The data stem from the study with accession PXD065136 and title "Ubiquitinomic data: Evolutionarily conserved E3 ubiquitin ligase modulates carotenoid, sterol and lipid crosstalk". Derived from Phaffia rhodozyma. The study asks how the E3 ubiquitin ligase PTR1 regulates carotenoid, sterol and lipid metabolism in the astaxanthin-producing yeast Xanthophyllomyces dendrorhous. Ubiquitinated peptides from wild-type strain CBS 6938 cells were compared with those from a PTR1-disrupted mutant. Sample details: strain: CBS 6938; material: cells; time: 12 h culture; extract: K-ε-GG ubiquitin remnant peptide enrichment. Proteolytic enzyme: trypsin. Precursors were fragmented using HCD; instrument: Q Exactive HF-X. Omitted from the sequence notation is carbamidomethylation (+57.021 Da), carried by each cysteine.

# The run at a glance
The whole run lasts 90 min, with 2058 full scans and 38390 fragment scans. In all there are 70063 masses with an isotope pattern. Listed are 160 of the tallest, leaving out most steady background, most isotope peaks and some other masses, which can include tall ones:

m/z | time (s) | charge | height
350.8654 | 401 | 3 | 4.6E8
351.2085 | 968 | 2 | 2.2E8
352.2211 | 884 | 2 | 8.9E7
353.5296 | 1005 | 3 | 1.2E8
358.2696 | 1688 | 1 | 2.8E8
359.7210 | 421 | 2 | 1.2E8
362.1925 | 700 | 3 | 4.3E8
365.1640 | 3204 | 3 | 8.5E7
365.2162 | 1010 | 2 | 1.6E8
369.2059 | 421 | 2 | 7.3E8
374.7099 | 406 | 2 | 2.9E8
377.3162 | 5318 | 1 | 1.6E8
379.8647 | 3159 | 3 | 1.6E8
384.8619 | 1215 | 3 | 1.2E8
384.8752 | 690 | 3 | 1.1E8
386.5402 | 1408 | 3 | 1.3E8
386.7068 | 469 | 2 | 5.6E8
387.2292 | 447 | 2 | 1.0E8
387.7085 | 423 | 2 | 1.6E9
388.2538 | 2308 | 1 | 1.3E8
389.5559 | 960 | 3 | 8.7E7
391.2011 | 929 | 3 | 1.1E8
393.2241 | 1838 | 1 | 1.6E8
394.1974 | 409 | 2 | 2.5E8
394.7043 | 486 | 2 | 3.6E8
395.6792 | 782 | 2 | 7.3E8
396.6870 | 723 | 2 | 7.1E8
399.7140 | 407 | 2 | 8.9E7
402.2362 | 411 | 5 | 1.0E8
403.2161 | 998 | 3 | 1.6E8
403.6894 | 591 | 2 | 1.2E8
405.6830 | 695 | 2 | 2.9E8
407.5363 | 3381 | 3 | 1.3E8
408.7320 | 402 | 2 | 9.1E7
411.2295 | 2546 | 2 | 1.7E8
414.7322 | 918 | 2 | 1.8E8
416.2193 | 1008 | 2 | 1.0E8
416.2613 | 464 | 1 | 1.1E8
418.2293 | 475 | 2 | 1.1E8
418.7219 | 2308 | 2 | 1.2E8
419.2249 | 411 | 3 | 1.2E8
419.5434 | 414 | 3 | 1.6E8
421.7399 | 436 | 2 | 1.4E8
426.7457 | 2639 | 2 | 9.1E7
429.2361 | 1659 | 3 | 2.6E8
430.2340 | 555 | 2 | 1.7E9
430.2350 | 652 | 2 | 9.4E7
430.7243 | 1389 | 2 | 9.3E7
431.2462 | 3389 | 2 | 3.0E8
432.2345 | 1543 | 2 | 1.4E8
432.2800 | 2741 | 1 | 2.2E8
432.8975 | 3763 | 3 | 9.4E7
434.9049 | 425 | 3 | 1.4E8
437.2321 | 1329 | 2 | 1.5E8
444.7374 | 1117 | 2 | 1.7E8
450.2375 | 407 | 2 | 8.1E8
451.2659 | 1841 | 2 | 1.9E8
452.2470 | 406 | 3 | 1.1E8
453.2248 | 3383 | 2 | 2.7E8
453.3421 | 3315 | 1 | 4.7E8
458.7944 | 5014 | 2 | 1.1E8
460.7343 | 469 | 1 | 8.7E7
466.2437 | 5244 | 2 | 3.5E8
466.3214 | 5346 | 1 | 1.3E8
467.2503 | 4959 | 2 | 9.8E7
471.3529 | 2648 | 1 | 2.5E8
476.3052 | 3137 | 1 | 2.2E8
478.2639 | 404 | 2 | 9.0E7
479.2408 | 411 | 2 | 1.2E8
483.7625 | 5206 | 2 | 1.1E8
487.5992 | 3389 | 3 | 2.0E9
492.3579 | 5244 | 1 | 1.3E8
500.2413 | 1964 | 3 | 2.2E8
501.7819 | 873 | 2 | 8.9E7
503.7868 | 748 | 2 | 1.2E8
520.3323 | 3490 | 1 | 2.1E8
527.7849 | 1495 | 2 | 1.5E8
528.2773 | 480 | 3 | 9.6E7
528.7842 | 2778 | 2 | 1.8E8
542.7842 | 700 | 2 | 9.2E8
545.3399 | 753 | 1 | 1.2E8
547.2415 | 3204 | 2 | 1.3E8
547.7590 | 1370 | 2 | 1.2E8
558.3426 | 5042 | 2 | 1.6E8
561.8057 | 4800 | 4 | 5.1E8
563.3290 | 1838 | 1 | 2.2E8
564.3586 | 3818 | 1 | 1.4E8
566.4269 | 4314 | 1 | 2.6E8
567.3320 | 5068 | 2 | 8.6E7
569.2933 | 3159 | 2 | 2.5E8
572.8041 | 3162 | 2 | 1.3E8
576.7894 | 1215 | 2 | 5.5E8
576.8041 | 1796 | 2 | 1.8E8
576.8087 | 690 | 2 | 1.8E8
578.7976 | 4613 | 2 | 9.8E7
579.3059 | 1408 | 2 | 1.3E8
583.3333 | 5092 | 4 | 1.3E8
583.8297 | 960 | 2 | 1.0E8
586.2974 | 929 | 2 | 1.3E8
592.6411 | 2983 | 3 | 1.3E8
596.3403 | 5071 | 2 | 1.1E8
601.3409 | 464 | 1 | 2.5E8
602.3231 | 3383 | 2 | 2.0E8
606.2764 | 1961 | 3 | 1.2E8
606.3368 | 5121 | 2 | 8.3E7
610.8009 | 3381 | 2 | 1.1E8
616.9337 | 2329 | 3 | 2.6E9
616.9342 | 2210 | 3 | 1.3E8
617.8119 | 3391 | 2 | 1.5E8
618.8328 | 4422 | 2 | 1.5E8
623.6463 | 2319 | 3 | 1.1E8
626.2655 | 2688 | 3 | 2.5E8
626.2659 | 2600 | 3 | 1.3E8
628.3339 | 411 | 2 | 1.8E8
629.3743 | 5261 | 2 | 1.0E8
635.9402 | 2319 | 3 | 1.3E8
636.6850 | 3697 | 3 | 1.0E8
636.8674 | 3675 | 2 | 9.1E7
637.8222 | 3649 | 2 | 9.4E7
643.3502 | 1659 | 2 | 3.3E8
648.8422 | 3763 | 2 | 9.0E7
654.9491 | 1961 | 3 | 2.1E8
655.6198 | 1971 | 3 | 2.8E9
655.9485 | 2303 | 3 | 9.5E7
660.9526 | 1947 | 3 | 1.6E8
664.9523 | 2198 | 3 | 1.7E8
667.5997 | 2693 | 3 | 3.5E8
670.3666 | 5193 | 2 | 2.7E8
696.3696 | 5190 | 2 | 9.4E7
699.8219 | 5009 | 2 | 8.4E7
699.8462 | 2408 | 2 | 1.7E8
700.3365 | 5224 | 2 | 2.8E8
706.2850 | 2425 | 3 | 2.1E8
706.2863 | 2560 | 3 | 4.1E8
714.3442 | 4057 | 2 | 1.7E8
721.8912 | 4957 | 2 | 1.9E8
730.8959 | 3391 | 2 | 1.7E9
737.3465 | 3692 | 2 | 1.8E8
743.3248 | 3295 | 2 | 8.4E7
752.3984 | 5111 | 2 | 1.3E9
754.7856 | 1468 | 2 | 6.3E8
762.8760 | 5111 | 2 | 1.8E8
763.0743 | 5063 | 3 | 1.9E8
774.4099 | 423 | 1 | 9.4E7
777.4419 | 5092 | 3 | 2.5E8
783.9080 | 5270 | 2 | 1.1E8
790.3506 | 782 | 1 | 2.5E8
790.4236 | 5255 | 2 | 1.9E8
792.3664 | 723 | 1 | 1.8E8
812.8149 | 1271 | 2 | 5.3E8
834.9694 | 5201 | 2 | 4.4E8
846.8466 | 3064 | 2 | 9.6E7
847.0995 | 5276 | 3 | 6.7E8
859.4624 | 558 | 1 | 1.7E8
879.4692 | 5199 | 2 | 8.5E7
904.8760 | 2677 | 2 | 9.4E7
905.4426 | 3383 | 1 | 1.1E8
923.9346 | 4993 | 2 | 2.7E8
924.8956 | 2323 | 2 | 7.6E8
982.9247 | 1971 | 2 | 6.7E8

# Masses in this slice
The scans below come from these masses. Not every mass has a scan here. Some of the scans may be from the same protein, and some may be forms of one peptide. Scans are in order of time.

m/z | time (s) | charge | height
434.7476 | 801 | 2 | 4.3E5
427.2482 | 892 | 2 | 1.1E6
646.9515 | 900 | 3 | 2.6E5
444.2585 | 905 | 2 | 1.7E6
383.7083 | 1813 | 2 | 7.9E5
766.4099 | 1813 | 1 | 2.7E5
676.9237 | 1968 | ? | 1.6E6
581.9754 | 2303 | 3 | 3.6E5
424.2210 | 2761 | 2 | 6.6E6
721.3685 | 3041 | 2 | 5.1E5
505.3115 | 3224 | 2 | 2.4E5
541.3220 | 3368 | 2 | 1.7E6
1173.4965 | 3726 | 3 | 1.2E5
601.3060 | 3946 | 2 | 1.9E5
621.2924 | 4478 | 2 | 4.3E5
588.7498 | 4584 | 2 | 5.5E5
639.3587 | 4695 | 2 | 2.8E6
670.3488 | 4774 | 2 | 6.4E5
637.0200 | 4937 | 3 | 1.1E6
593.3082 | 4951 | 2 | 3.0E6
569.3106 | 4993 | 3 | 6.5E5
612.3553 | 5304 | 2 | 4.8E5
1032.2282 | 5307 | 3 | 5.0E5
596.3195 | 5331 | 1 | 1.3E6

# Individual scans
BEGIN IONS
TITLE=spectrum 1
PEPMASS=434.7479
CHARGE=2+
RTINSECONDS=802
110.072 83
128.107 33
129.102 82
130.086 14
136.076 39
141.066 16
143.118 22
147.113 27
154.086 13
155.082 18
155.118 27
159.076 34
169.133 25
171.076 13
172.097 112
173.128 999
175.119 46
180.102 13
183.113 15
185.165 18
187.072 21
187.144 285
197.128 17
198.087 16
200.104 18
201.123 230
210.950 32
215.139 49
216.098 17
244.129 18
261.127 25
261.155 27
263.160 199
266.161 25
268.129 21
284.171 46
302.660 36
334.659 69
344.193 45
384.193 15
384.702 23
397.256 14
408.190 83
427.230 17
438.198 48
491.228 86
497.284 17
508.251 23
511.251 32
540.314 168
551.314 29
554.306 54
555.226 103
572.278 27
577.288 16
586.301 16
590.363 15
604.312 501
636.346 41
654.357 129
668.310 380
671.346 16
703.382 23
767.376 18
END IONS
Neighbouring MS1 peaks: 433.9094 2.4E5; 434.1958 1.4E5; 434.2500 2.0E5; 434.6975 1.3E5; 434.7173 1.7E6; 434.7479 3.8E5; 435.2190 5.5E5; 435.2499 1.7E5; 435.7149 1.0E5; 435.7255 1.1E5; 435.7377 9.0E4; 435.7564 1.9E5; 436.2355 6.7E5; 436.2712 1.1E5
Leading candidate: TIEQLHK
Conf.: 99%
Fragment assignments: 147.113 y1, 284.171 y2, 397.256 y3, 263.160 y4++, 654.357 y5, 215.139 b2, 129.102 y1-H2O, 130.086 y1-NH3, 266.161 y2-H2O, 636.346 y5-H2O, 197.128 b2-H2O, 187.144 a2, 110.072 imm H
Apparently also in the isolation window: TVLM[Oxidation]M[Oxidation]GGK (2+, m/z 434.72): 201.123 b2, 261.155 y3, 408.190 y4, 555.226 y5, 668.310 y6, 767.376 y7

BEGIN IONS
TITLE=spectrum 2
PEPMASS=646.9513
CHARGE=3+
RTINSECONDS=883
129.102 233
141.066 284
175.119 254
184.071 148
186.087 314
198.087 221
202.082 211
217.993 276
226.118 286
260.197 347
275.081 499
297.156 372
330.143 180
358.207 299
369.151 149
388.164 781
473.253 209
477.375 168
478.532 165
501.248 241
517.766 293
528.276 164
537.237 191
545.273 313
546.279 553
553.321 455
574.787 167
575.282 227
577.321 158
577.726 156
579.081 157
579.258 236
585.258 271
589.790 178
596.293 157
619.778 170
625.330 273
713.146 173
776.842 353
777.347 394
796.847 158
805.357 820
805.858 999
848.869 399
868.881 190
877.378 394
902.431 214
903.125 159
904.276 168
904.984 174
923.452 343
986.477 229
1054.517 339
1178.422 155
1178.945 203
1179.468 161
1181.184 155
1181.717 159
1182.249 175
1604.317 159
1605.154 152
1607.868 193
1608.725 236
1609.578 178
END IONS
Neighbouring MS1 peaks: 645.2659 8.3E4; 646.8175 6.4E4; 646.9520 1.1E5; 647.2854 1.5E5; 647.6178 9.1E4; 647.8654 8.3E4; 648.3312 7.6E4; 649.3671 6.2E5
Leading candidate: GGAGSGGGSCHGCGQVGHLAR
Conf.: 40%
Fragment assignments: 175.119 y1, 553.321 y5, 1054.517 y10, 596.293 y11++, 776.842 y15++, 805.357 y16++, 848.869 y17++, 877.378 y18++, 585.258 y18+++, 186.087 b3, 330.143 b5, 796.847 y16-NH3++, 868.881 y18-NH3++, 369.151 b6-H2O, 184.071 internal GSG-H2O, 202.082 internal GSG, 275.081 internal GCG, 777.347 y15++ M+1, 805.858 y16++ M+1

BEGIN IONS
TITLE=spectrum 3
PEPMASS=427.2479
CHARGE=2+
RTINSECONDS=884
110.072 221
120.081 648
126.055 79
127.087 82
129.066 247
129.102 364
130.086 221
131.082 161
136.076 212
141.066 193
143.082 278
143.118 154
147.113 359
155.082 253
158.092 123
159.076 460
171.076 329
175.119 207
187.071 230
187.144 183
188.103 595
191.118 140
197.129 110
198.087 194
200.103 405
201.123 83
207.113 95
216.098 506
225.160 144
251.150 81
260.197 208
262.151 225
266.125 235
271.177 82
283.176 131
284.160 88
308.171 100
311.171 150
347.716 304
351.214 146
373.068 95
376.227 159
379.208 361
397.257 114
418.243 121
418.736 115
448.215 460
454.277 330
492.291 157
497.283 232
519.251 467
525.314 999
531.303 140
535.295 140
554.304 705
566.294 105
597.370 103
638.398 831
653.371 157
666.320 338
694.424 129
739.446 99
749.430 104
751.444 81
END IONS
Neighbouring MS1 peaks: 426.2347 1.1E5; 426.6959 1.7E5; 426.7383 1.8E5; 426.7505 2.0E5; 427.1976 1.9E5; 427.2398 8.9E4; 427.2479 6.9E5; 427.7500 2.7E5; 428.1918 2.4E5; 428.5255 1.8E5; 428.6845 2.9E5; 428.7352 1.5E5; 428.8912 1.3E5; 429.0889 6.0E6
Leading candidate: NTLAGHLK
Conf.: 99%
Fragment assignments: 147.113 y1, 260.197 y2, 397.257 y3, 454.277 y4, 525.314 y5, 638.398 y6, 739.446 y7, 216.098 b2, 129.102 y1-H2O, 130.086 y1-NH3, 198.087 b2-H2O, 311.171 b3-H2O, 188.103 a2, 418.243 prec-H2O++, 418.736 prec-NH3++, 266.125 internal AGH, 308.171 internal GHL, 379.208 internal LAGH, 110.072 imm H

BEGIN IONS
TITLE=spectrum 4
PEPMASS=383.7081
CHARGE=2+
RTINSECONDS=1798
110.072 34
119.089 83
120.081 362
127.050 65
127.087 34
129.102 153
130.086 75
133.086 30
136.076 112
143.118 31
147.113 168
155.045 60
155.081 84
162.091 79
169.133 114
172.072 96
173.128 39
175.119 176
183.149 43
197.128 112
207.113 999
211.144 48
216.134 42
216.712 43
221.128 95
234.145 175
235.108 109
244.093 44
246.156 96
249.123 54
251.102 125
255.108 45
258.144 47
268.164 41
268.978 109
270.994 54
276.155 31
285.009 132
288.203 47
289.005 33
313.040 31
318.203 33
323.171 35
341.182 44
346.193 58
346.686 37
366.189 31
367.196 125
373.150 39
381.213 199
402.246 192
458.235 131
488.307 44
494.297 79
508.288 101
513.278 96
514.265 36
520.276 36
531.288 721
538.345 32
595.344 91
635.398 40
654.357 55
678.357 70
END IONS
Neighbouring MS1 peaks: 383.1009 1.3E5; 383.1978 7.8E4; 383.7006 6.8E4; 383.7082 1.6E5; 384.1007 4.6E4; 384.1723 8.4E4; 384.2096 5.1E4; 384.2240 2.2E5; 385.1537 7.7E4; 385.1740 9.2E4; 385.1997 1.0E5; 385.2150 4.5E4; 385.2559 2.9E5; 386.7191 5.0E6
Leading candidate: GNTLFSK
Conf.: 99%
Fragment assignments: 147.113 y1, 234.145 y2, 381.213 y3, 494.297 y4, 595.344 y5, 172.072 b2, 129.102 y1-H2O, 130.086 y1-NH3, 216.134 y2-H2O, 346.193 y6-H2O++, 346.686 y6-NH3++, 155.045 b2-NH3, 255.108 b3-H2O, 120.081 imm F

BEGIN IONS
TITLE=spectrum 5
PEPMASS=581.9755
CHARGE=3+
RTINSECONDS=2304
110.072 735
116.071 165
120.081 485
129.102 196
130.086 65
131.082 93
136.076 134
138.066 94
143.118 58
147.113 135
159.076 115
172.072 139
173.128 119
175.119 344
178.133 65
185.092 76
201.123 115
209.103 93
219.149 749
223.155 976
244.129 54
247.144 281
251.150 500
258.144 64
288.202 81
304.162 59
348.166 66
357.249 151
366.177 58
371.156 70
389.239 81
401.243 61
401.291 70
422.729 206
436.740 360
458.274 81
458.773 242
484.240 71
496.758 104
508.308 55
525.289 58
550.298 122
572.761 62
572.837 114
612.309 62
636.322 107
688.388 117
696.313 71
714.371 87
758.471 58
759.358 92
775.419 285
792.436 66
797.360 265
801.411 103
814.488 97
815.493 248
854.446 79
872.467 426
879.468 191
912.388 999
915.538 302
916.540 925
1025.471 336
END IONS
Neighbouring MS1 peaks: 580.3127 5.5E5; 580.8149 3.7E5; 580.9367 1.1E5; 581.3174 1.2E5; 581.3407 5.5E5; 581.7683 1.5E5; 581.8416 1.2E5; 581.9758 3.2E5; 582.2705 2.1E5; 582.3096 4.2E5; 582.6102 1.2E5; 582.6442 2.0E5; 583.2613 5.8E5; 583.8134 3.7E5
Leading candidate: ASDK[GG]KDLPSGEILEK
Conf.: 45%
Other contenders: ASDKK[GG]DLPSGEILEK 45%
Fragment assignments for the leading candidate: 147.113 y1, 389.239 y3, 688.388 y6, 775.419 y7, 872.467 y8, 436.740 y8++, 159.076 b2, 759.358 b6, 129.102 y1-H2O, 130.086 y1-NH3, 258.144 y2-H2O, 131.082 a2

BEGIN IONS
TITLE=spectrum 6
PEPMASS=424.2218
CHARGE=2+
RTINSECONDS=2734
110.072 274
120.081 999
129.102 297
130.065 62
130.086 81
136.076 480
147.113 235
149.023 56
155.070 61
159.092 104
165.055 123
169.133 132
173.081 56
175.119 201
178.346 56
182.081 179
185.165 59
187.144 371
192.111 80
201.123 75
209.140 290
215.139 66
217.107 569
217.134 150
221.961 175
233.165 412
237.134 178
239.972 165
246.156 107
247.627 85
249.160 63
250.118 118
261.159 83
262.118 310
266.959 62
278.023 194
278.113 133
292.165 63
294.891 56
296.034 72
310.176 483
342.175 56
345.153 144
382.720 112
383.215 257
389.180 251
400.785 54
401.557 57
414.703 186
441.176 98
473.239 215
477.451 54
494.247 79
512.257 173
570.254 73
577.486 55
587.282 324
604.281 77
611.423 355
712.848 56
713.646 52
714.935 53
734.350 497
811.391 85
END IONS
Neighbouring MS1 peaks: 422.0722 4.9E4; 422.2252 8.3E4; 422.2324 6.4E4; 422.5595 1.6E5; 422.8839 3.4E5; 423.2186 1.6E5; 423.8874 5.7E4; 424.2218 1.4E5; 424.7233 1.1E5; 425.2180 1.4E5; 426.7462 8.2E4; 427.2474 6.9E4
Leading candidate: no confident match

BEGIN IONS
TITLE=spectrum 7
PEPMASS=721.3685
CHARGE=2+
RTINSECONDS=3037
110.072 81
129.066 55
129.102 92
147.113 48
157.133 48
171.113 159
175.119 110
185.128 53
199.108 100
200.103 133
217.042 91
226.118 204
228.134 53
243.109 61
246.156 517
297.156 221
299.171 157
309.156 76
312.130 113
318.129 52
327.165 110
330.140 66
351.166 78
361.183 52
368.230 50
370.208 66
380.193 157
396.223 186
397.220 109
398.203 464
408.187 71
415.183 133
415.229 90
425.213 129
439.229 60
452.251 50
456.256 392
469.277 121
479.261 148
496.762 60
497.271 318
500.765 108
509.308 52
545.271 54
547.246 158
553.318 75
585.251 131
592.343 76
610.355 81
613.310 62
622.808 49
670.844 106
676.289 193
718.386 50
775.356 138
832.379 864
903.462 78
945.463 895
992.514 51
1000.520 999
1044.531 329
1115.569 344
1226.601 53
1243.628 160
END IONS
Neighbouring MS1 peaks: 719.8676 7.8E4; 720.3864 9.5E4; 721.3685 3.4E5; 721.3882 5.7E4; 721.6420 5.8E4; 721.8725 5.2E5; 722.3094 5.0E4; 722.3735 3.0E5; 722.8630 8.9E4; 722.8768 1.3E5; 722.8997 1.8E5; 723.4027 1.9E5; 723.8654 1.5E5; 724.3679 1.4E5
Leading candidate: TPQAVLGVEGEDAR
Conf.: 99%
Fragment assignments: 175.119 y1, 246.156 y2, 361.183 y3, 547.246 y5, 676.289 y6, 775.356 y7, 832.379 y8, 945.463 y9, 1044.531 y10, 1115.569 y11, 1243.628 y12, 670.844 y13++, 199.108 b2, 327.165 b3, 398.203 b4, 497.271 b5, 610.355 b6, 1226.601 y12-NH3, 613.310 y12-H2O++, 309.156 b3-H2O, 380.193 b4-H2O, 479.261 b5-H2O, 592.343 b6-H2O, 171.113 a2, 299.171 a3, 370.208 a4, 469.277 a5, 200.103 internal QA, 226.118 internal PQ, 297.156 internal PQA, 396.223 internal PQAV, 415.183 internal VEGE, 509.308 internal PQAVL

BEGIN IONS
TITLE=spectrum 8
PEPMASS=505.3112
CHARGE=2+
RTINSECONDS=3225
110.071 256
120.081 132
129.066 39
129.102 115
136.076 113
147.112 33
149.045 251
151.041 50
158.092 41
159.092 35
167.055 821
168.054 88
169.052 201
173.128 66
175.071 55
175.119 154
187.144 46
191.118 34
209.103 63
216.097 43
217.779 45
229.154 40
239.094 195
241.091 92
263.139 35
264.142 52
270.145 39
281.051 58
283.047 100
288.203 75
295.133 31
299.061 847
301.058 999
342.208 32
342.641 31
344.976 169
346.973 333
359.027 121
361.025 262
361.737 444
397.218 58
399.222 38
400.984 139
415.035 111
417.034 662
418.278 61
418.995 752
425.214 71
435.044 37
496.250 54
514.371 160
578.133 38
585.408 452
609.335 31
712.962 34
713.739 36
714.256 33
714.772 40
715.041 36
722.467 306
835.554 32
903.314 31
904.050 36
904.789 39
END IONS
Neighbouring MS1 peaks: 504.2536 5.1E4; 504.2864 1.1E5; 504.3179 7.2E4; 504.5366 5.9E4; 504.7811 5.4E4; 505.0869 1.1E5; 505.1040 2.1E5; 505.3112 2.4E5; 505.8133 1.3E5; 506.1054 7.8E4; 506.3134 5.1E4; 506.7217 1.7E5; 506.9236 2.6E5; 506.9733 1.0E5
Leading candidate: SSIHALLLR
Conf.: 99%
Fragment assignments: 175.119 y1, 288.203 y2, 514.371 y4, 585.408 y5, 722.467 y6, 361.737 y6++, 835.554 y7, 418.278 y7++, 175.071 b2, 425.214 b4, 496.250 b5, 609.335 b6, 158.092 y1-NH3, 270.145 b3-H2O, 397.218 a4, 110.071 imm H

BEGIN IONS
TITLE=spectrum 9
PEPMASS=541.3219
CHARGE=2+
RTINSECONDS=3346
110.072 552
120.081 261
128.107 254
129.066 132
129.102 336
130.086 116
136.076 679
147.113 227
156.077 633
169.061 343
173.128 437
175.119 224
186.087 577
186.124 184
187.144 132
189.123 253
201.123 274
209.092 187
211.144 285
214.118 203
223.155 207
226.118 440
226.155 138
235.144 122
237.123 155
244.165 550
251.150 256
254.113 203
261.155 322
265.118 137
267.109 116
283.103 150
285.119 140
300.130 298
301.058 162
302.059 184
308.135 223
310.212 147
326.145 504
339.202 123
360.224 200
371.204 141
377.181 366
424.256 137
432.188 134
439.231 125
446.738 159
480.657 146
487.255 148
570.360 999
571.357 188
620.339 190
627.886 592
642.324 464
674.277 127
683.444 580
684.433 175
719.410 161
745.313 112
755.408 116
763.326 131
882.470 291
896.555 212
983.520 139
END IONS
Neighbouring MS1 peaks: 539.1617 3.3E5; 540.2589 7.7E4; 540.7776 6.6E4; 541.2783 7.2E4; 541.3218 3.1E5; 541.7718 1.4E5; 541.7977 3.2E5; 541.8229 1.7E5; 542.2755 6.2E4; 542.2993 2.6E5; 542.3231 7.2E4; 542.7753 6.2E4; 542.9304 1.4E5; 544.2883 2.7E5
Leading candidate: GQNVLPLVNK
Conf.: 99%
Fragment assignments: 147.113 y1, 261.155 y2, 360.224 y3, 570.360 y5, 683.444 y6, 896.555 y8, 186.087 b2, 300.130 b3, 129.102 y1-H2O, 130.086 y1-NH3, 169.061 b2-NH3, 283.103 b3-NH3, 310.212 internal VLP, 424.256 internal NVLP
Apparently also in the isolation window: VTYVNYVPK (2+, m/z 541.80): 201.123 b2, 244.165 y2, 620.339 y5, 719.410 y6, 882.470 y7, 983.520 y8

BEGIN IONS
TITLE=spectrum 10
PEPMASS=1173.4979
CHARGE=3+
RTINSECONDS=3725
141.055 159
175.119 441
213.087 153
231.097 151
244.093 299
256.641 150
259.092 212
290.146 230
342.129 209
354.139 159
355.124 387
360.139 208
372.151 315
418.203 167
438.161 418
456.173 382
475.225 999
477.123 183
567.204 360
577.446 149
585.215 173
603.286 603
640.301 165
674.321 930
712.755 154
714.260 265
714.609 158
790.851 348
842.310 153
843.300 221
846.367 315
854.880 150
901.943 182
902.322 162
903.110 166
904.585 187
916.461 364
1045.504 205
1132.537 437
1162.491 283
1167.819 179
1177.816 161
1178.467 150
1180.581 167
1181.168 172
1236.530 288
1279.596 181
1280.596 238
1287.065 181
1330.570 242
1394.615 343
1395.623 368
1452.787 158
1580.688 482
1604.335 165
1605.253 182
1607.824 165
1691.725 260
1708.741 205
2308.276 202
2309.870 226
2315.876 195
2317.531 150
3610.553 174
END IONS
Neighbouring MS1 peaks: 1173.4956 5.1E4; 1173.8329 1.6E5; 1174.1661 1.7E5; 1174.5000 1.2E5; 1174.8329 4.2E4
Leading candidate: QDQTEEESTFGNTDEVQGEDFSEK[GG]AQGQDR
Conf.: 99%
Fragment assignments: 175.119 y1, 290.146 y2, 418.203 y3, 475.225 y4, 603.286 y5, 674.321 y6, 916.461 y7, 1045.504 y8, 1132.537 y9, 1279.596 y10, 640.301 y10++, 1394.615 y11, 1580.688 y13, 790.851 y13++, 1708.741 y14, 854.880 y14++, 1162.491 y20++, 244.093 b2, 372.151 b3, 1691.725 y14-NH3, 846.367 y14-NH3++, 354.139 b3-H2O, 355.124 b3-NH3, 456.173 b4-NH3, 585.215 b5-NH3, 714.260 b6-NH3, 842.310 b7-H2O, 843.300 b7-NH3, 1167.819 prec-NH3+++, 213.087 internal TE-H2O, 231.097 internal TE, 259.092 internal EE, 342.129 internal TEE-H2O, 360.139 internal TEE, 1280.596 y10 M+1, 1395.623 y11 M+1

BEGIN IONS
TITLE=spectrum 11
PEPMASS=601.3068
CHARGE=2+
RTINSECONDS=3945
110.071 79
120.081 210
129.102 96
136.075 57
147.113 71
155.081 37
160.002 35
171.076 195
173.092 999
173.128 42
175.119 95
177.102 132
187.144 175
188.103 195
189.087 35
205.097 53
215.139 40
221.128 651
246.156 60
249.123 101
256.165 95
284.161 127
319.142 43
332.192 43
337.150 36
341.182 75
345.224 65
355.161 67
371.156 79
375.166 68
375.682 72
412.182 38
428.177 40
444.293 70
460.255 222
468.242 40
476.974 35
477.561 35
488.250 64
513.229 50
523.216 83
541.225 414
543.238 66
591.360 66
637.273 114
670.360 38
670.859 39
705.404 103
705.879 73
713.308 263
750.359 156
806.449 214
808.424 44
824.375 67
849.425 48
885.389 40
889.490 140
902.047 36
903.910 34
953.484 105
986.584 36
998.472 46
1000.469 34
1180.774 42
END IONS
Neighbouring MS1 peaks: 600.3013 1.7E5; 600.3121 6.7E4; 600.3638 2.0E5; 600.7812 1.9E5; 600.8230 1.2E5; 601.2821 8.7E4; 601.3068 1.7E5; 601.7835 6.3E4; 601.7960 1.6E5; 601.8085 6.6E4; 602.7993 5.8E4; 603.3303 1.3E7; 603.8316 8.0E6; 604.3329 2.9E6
Leading candidate: TFM[Oxidation]TNFVVAR
Conf.: 99%
Fragment assignments: 175.119 y1, 246.156 y2, 345.224 y3, 444.293 y4, 591.360 y5, 705.404 y6, 806.449 y7, 953.484 y8, 249.123 b2, 889.490 y8-CH4SO, 468.242 y8-H2O++, 221.128 a2, 460.255 internal NFVV, 120.081 imm F

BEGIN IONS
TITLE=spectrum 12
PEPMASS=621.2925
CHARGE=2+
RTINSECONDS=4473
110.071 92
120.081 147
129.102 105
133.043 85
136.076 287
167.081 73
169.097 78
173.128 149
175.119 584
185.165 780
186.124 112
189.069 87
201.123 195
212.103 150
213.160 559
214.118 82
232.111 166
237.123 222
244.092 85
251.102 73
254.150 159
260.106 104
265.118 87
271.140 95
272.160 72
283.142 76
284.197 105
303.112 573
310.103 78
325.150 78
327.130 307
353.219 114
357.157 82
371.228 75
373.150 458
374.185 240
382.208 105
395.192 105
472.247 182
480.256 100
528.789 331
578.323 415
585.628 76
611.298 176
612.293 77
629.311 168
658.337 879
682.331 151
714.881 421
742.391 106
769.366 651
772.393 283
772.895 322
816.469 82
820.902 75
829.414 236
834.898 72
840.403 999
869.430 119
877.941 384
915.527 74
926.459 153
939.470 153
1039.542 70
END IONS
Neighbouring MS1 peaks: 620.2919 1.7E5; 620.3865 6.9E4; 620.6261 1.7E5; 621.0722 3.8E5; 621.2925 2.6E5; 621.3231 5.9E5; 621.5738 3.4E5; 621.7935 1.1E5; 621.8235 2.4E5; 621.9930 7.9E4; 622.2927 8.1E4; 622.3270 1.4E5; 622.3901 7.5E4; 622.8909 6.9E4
Leading candidate: MGNVASAMASFR
Conf.: 99%
Fragment assignments: 175.119 y1, 480.256 y4, 611.298 y5, 682.331 y6, 769.366 y7, 840.403 y8, 939.470 y9, 189.069 b2, 303.112 b3, 271.140 internal GNV, 120.081 imm F

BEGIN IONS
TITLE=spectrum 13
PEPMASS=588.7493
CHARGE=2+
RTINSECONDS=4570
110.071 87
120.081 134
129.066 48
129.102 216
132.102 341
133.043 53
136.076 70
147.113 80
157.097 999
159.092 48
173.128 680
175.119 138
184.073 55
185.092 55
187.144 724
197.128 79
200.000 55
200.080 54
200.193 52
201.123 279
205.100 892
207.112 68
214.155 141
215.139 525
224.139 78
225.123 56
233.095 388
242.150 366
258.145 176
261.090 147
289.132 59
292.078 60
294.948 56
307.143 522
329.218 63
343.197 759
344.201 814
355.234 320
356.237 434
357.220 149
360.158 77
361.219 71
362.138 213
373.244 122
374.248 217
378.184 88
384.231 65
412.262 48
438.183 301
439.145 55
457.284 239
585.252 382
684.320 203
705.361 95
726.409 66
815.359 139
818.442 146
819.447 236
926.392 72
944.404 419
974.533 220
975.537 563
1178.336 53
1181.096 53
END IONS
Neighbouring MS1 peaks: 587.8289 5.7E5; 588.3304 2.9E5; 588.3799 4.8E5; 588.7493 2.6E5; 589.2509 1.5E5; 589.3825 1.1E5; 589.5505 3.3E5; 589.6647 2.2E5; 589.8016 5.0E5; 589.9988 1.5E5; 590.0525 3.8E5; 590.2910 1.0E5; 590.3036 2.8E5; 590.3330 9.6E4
Leading candidate: TMEMVFMCK
Conf.: 99%
Fragment assignments: 147.113 y1, 307.143 y2, 438.183 y3, 585.252 y4, 684.320 y5, 815.359 y6, 944.404 y7, 233.095 b2, 362.138 b3, 129.102 y1-H2O, 289.132 y2-H2O, 926.392 y7-H2O, 205.100 a2, 360.158 internal EMV, 378.184 internal MVF, 439.145 internal FMC, 120.081 imm F, 133.043 imm C(cam)

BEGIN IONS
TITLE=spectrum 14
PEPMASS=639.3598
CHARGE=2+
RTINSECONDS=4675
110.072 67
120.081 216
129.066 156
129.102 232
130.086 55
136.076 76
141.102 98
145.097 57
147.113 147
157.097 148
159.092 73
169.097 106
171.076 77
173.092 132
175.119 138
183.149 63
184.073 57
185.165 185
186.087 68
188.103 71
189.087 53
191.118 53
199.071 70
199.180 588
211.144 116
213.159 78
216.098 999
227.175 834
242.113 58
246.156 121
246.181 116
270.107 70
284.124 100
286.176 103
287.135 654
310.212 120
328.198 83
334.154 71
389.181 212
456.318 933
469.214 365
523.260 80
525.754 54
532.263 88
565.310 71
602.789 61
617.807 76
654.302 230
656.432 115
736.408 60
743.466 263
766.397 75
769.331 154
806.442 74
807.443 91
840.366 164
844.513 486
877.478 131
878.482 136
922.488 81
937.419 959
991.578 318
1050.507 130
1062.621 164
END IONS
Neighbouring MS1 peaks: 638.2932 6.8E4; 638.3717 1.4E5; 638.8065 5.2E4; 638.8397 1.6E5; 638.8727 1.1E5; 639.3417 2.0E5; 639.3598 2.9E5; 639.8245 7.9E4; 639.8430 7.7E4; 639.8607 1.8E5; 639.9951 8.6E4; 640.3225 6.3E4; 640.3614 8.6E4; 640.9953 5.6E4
Leading candidate: TNAFTSSIPLVK
Conf.: 99%
Fragment assignments: 147.113 y1, 246.181 y2, 456.318 y4, 656.432 y6, 743.466 y7, 844.513 y8, 991.578 y9, 1062.621 y10, 216.098 b2, 287.135 b3, 129.102 y1-H2O, 130.086 y1-NH3, 199.071 b2-NH3, 270.107 b3-NH3, 188.103 a2, 310.212 internal PLV, 120.081 imm F
Apparently also in the isolation window: LIIPADMGYGAR (2+, m/z 638.84): 175.119 y1, 227.175 b2, 246.156 y2, 523.260 y5, 654.302 y6, 769.331 y7, 840.366 y8, 937.419 y9, 1050.507 y10

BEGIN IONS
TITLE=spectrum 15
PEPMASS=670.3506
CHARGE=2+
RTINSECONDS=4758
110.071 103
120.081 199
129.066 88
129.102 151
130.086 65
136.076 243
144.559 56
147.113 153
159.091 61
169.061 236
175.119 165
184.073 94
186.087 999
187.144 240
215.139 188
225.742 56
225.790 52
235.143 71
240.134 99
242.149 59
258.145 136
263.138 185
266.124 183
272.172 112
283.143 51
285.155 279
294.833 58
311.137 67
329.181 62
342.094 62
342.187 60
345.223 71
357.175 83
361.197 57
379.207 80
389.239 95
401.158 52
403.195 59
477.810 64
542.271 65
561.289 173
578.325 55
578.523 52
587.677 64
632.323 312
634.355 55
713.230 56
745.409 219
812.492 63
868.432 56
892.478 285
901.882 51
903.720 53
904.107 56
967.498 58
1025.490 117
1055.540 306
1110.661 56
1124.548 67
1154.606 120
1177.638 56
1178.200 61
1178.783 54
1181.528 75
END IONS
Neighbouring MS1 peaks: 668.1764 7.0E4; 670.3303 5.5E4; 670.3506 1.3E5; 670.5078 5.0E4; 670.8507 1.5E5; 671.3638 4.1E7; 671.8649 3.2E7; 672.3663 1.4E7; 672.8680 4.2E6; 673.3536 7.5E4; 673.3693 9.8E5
Leading candidate: GQVYFIAGDLEK
Conf.: 99%
Fragment assignments: 147.113 y1, 389.239 y3, 561.289 y5, 632.323 y6, 745.409 y7, 892.478 y8, 1055.540 y9, 1154.606 y10, 186.087 b2, 285.155 b3, 129.102 y1-H2O, 130.086 y1-NH3, 258.145 y2-H2O, 169.061 b2-NH3, 129.066 internal AG, 235.143 internal VY-CO, 242.149 internal IAG, 263.138 internal VY, 283.143 internal YF-CO, 311.137 internal YF, 357.175 internal IAGD, 120.081 imm F, 136.076 imm Y

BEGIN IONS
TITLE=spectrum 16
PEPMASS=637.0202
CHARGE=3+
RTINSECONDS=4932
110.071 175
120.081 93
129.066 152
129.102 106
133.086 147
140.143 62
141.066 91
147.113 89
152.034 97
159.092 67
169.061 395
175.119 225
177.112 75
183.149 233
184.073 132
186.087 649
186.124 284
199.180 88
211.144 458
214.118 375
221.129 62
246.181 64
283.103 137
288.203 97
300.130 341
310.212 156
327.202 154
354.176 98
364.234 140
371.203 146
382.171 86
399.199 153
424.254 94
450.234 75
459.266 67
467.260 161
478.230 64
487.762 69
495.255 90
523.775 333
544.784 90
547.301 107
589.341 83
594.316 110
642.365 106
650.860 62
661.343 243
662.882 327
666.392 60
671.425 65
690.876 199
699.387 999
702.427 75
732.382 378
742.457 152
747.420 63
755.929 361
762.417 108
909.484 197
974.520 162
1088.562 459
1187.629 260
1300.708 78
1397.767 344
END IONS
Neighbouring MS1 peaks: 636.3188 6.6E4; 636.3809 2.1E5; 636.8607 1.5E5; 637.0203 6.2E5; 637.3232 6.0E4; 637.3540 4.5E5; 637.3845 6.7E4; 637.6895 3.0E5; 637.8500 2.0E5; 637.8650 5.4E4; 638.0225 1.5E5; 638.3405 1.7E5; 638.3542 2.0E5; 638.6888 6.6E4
Against scan 9, the neutral mass is about 827.41 Da heavier. Recurring here: scan 9's b2 and b3. Moved by the same mass: scan 9's y1 to 974.520 (y7 here), y2 to 1088.562 (y8 here), y3 to 1187.629 (y9 here), y5 to 1397.767 (y11 here).
Leading candidate: GQNVLPLVNK[GG]ANCVLR
Conf.: 99%
Fragment assignments: 175.119 y1, 288.203 y2, 547.301 y4, 661.343 y5, 732.382 y6, 974.520 y7, 487.762 y7++, 1088.562 y8, 544.784 y8++, 1187.629 y9, 594.316 y9++, 1300.708 y10, 650.860 y10++, 1397.767 y11, 699.387 y11++, 755.929 y12++, 186.087 b2, 300.130 b3, 399.199 b4, 589.341 b10++, 690.876 y11-NH3++, 747.420 y12-NH3++, 169.061 b2-NH3, 283.103 b3-NH3, 382.171 b4-NH3, 495.255 b5-NH3, 371.203 a4, 183.149 internal LP-CO, 186.124 internal NV-CO, 211.144 internal LP, 214.118 internal NV, 310.212 internal VLP, 327.202 internal NVL, 424.254 internal NVLP, 666.392 internal PLVNK[GG]

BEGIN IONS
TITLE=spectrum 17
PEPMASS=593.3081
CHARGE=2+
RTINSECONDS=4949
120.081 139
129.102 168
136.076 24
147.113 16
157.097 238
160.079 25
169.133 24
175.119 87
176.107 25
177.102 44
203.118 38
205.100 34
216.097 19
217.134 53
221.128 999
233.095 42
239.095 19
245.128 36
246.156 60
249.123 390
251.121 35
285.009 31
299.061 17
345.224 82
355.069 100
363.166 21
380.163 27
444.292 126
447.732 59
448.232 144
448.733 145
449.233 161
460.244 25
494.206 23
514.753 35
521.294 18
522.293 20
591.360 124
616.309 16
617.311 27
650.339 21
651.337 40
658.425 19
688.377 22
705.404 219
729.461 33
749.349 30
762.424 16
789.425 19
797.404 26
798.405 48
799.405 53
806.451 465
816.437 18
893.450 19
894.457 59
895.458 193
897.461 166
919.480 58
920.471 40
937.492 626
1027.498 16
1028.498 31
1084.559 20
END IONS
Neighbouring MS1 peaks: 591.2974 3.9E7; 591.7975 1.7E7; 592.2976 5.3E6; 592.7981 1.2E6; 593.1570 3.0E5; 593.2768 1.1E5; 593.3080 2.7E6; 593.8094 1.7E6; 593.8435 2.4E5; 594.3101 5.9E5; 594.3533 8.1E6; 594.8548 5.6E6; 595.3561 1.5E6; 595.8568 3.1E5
Compared with scan 11, this peptide measures about 16.00 Da lighter. Shared peaks include that scan's b2, y1, y2, y3, y4, y5, y6 and y7. Moved by the same mass: that scan's y8 to 937.492.
Leading candidate: TFMTNFVVAR
Conf.: 99%
Fragment assignments: 175.119 y1, 246.156 y2, 345.224 y3, 444.292 y4, 591.360 y5, 705.404 y6, 806.451 y7, 937.492 y8, 1084.559 y9, 249.123 b2, 380.163 b3, 688.377 y6-NH3, 789.425 y7-NH3, 919.480 y8-H2O, 920.471 y8-NH3, 460.244 y8-H2O++, 221.128 a2, 205.100 internal MT-CO, 216.097 internal TN, 233.095 internal MT, 363.166 internal TNF, 494.206 internal FMTN, 120.081 imm F

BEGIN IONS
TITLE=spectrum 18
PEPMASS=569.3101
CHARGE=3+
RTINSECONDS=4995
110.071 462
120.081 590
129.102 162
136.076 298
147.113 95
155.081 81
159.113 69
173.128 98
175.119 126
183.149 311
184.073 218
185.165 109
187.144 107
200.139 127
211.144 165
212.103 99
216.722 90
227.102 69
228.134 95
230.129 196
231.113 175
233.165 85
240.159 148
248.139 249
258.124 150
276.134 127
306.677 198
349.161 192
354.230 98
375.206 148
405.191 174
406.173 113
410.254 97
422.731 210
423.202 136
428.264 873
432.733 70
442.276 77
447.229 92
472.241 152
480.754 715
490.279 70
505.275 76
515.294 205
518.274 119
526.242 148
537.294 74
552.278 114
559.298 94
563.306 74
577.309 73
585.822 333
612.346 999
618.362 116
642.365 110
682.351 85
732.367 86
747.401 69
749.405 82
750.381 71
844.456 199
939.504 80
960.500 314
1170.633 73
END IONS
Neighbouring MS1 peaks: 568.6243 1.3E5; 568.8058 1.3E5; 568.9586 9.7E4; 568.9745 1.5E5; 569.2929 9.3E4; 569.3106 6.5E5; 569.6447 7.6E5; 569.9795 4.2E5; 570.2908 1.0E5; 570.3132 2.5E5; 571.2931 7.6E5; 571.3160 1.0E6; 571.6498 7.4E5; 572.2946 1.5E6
Leading candidate: QFFLPLPNHPPTAAR
Conf.: 99%
Fragment assignments: 175.119 y1, 515.294 y5, 612.346 y6, 306.677 y6++, 749.405 y7, 375.206 y7++, 960.500 y9, 480.754 y9++, 537.294 y10++, 1170.633 y11, 585.822 y11++, 642.365 y12++, 276.134 b2, 423.202 b3, 472.241 y9-NH3++, 577.309 y11-NH3++, 258.124 b2-H2O, 405.191 b3-H2O, 406.173 b3-NH3, 518.274 b4-H2O, 939.504 b8-H2O, 248.139 a2, 563.306 prec-H2O+++, 183.149 internal LP-CO, 211.144 internal LP, 212.103 internal PN, 349.161 internal PNH, 559.298 internal PLPNH, 110.071 imm H, 120.081 imm F

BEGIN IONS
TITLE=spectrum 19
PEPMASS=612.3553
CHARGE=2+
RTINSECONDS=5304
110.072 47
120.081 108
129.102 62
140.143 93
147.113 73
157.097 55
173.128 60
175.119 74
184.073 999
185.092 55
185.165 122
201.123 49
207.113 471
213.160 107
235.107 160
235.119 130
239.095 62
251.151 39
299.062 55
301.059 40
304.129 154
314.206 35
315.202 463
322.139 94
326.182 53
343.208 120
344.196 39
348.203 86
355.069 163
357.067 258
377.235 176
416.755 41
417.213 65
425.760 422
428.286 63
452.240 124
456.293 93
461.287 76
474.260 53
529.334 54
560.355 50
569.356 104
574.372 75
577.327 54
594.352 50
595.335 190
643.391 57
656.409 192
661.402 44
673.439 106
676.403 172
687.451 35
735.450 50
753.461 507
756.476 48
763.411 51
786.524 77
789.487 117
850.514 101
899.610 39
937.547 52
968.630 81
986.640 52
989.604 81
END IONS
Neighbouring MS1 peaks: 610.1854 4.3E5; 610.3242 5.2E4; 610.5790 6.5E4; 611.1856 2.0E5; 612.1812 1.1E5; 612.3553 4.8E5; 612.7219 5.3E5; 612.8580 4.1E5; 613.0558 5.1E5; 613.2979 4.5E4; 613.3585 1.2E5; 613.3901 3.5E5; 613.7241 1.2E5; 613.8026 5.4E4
Leading candidate: SFSLLFTIPAK
Conf.: 99%
Fragment assignments: 147.113 y1, 315.202 y3, 428.286 y4, 529.334 y5, 676.403 y6, 789.487 y7, 989.604 y9, 235.107 b2, 322.139 b3, 129.102 y1-H2O, 201.123 y2-NH3, 304.129 b3-H2O, 417.213 b4-H2O, 207.113 a2, 314.206 internal SLL, 120.081 imm F

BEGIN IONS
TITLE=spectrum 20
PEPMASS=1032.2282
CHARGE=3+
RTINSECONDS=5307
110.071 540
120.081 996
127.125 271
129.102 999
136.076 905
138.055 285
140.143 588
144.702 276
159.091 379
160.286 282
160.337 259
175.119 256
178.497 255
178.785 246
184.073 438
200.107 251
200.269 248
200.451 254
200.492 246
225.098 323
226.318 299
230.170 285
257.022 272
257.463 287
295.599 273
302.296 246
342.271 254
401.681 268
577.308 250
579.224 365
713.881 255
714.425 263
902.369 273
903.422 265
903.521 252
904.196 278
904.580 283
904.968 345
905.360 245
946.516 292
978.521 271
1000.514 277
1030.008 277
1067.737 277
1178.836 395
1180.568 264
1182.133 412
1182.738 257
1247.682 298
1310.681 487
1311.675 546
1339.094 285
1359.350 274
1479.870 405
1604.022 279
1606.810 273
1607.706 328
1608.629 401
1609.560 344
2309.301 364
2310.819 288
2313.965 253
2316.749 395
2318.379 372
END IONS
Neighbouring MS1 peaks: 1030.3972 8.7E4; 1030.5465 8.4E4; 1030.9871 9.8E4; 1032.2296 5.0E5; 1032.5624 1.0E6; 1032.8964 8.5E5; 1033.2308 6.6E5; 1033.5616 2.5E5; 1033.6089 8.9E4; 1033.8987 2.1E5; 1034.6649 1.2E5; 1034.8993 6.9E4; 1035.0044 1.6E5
Leading candidate: unknown

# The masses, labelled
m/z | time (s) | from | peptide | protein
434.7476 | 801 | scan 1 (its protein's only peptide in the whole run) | TIEQLHK | Uncharacterized conserved protein (A0A0F7SEV1) (rests on one peptide)
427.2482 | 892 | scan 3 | NTLAGHLK | Translocase of outer mitochondrial membrane complex, subunit TOM70/TOM72 (A0A0F7SFU9)
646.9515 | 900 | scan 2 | GGAGSGGGSCHGCGQVGHLAR (only a guess) | -
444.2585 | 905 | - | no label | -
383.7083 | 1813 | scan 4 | GNTLFSK | Translocase of outer mitochondrial membrane complex, subunit TOM70/TOM72 (A0A0F7SFU9)
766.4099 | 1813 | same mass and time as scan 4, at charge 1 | GNTLFSK | Translocase of outer mitochondrial membrane complex, subunit TOM70/TOM72 (A0A0F7SFU9)
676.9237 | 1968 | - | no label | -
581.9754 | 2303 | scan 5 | ASDK[GG]KDLPSGEILEK (site uncertain) | Translocase of outer mitochondrial membrane complex, subunit TOM70/TOM72 (A0A0F7SFU9)
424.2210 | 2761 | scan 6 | no label | -
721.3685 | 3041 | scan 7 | TPQAVLGVEGEDAR | Zinc finger protein (A0A0F7SIG2)
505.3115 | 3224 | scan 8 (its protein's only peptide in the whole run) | SSIHALLLR | Atp-binding cassette transporter (A0A0F7SMQ2) (rests on one peptide)
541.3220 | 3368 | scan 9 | GQNVLPLVNK | Translocase of outer mitochondrial membrane complex, subunit TOM70/TOM72 (A0A0F7SFU9)
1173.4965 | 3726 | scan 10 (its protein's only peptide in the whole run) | QDQTEEESTFGNTDEVQGEDFSEK[GG]AQGQDR | Uncharacterized protein (A0A0F7STV6) (rests on one peptide)
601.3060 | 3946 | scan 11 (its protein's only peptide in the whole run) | TFM[Oxidation]TNFVVAR | Chimaerin and related Rho GTPase activating proteins (A0A0F7ST15) (rests on one peptide)
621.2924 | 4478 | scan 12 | MGNVASAMASFR | Translocase of outer mitochondrial membrane complex, subunit TOM70/TOM72 (A0A0F7SFU9)
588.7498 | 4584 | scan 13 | TMEMVFMCK | Zinc finger protein (A0A0F7SIG2)
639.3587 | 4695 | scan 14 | TNAFTSSIPLVK | Elongation factor-2 kinase (A0A0F7SSJ3)
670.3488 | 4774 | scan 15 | GQVYFIAGDLEK | Translocase of outer mitochondrial membrane complex, subunit TOM70/TOM72 (A0A0F7SFU9)
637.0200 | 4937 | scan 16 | GQNVLPLVNK[GG]ANCVLR | Translocase of outer mitochondrial membrane complex, subunit TOM70/TOM72 (A0A0F7SFU9)
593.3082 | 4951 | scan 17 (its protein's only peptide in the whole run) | TFMTNFVVAR | Chimaerin and related Rho GTPase activating proteins (A0A0F7ST15) (rests on one peptide)
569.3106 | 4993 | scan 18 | QFFLPLPNHPPTAAR | RRP9
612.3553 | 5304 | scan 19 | SFSLLFTIPAK | RRP9
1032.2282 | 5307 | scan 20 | no label | -
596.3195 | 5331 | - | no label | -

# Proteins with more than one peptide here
- Scans 3, 4, 5, 9, 12, 15 and 16: 7 peptides of Translocase of outer mitochondrial membrane complex, subunit TOM70/TOM72 (A0A0F7SFU9, Phaffia rhodozyma). These scans cover residues 160-167, 170-176, 272-286, 450-461, 490-501 and 547-562 of its 660 residues.
- Scans 7 and 13: 2 peptides of Zinc finger protein (A0A0F7SIG2, Phaffia rhodozyma). These scans cover residues 38-46 and 79-92 of its 724 residues.
- Scans 18 and 19: 2 peptides of Rrp9 (RRP9, A0A1C9U692, Phaffia rhodozyma). These scans cover residues 148-162 and 492-502 of its 619 residues.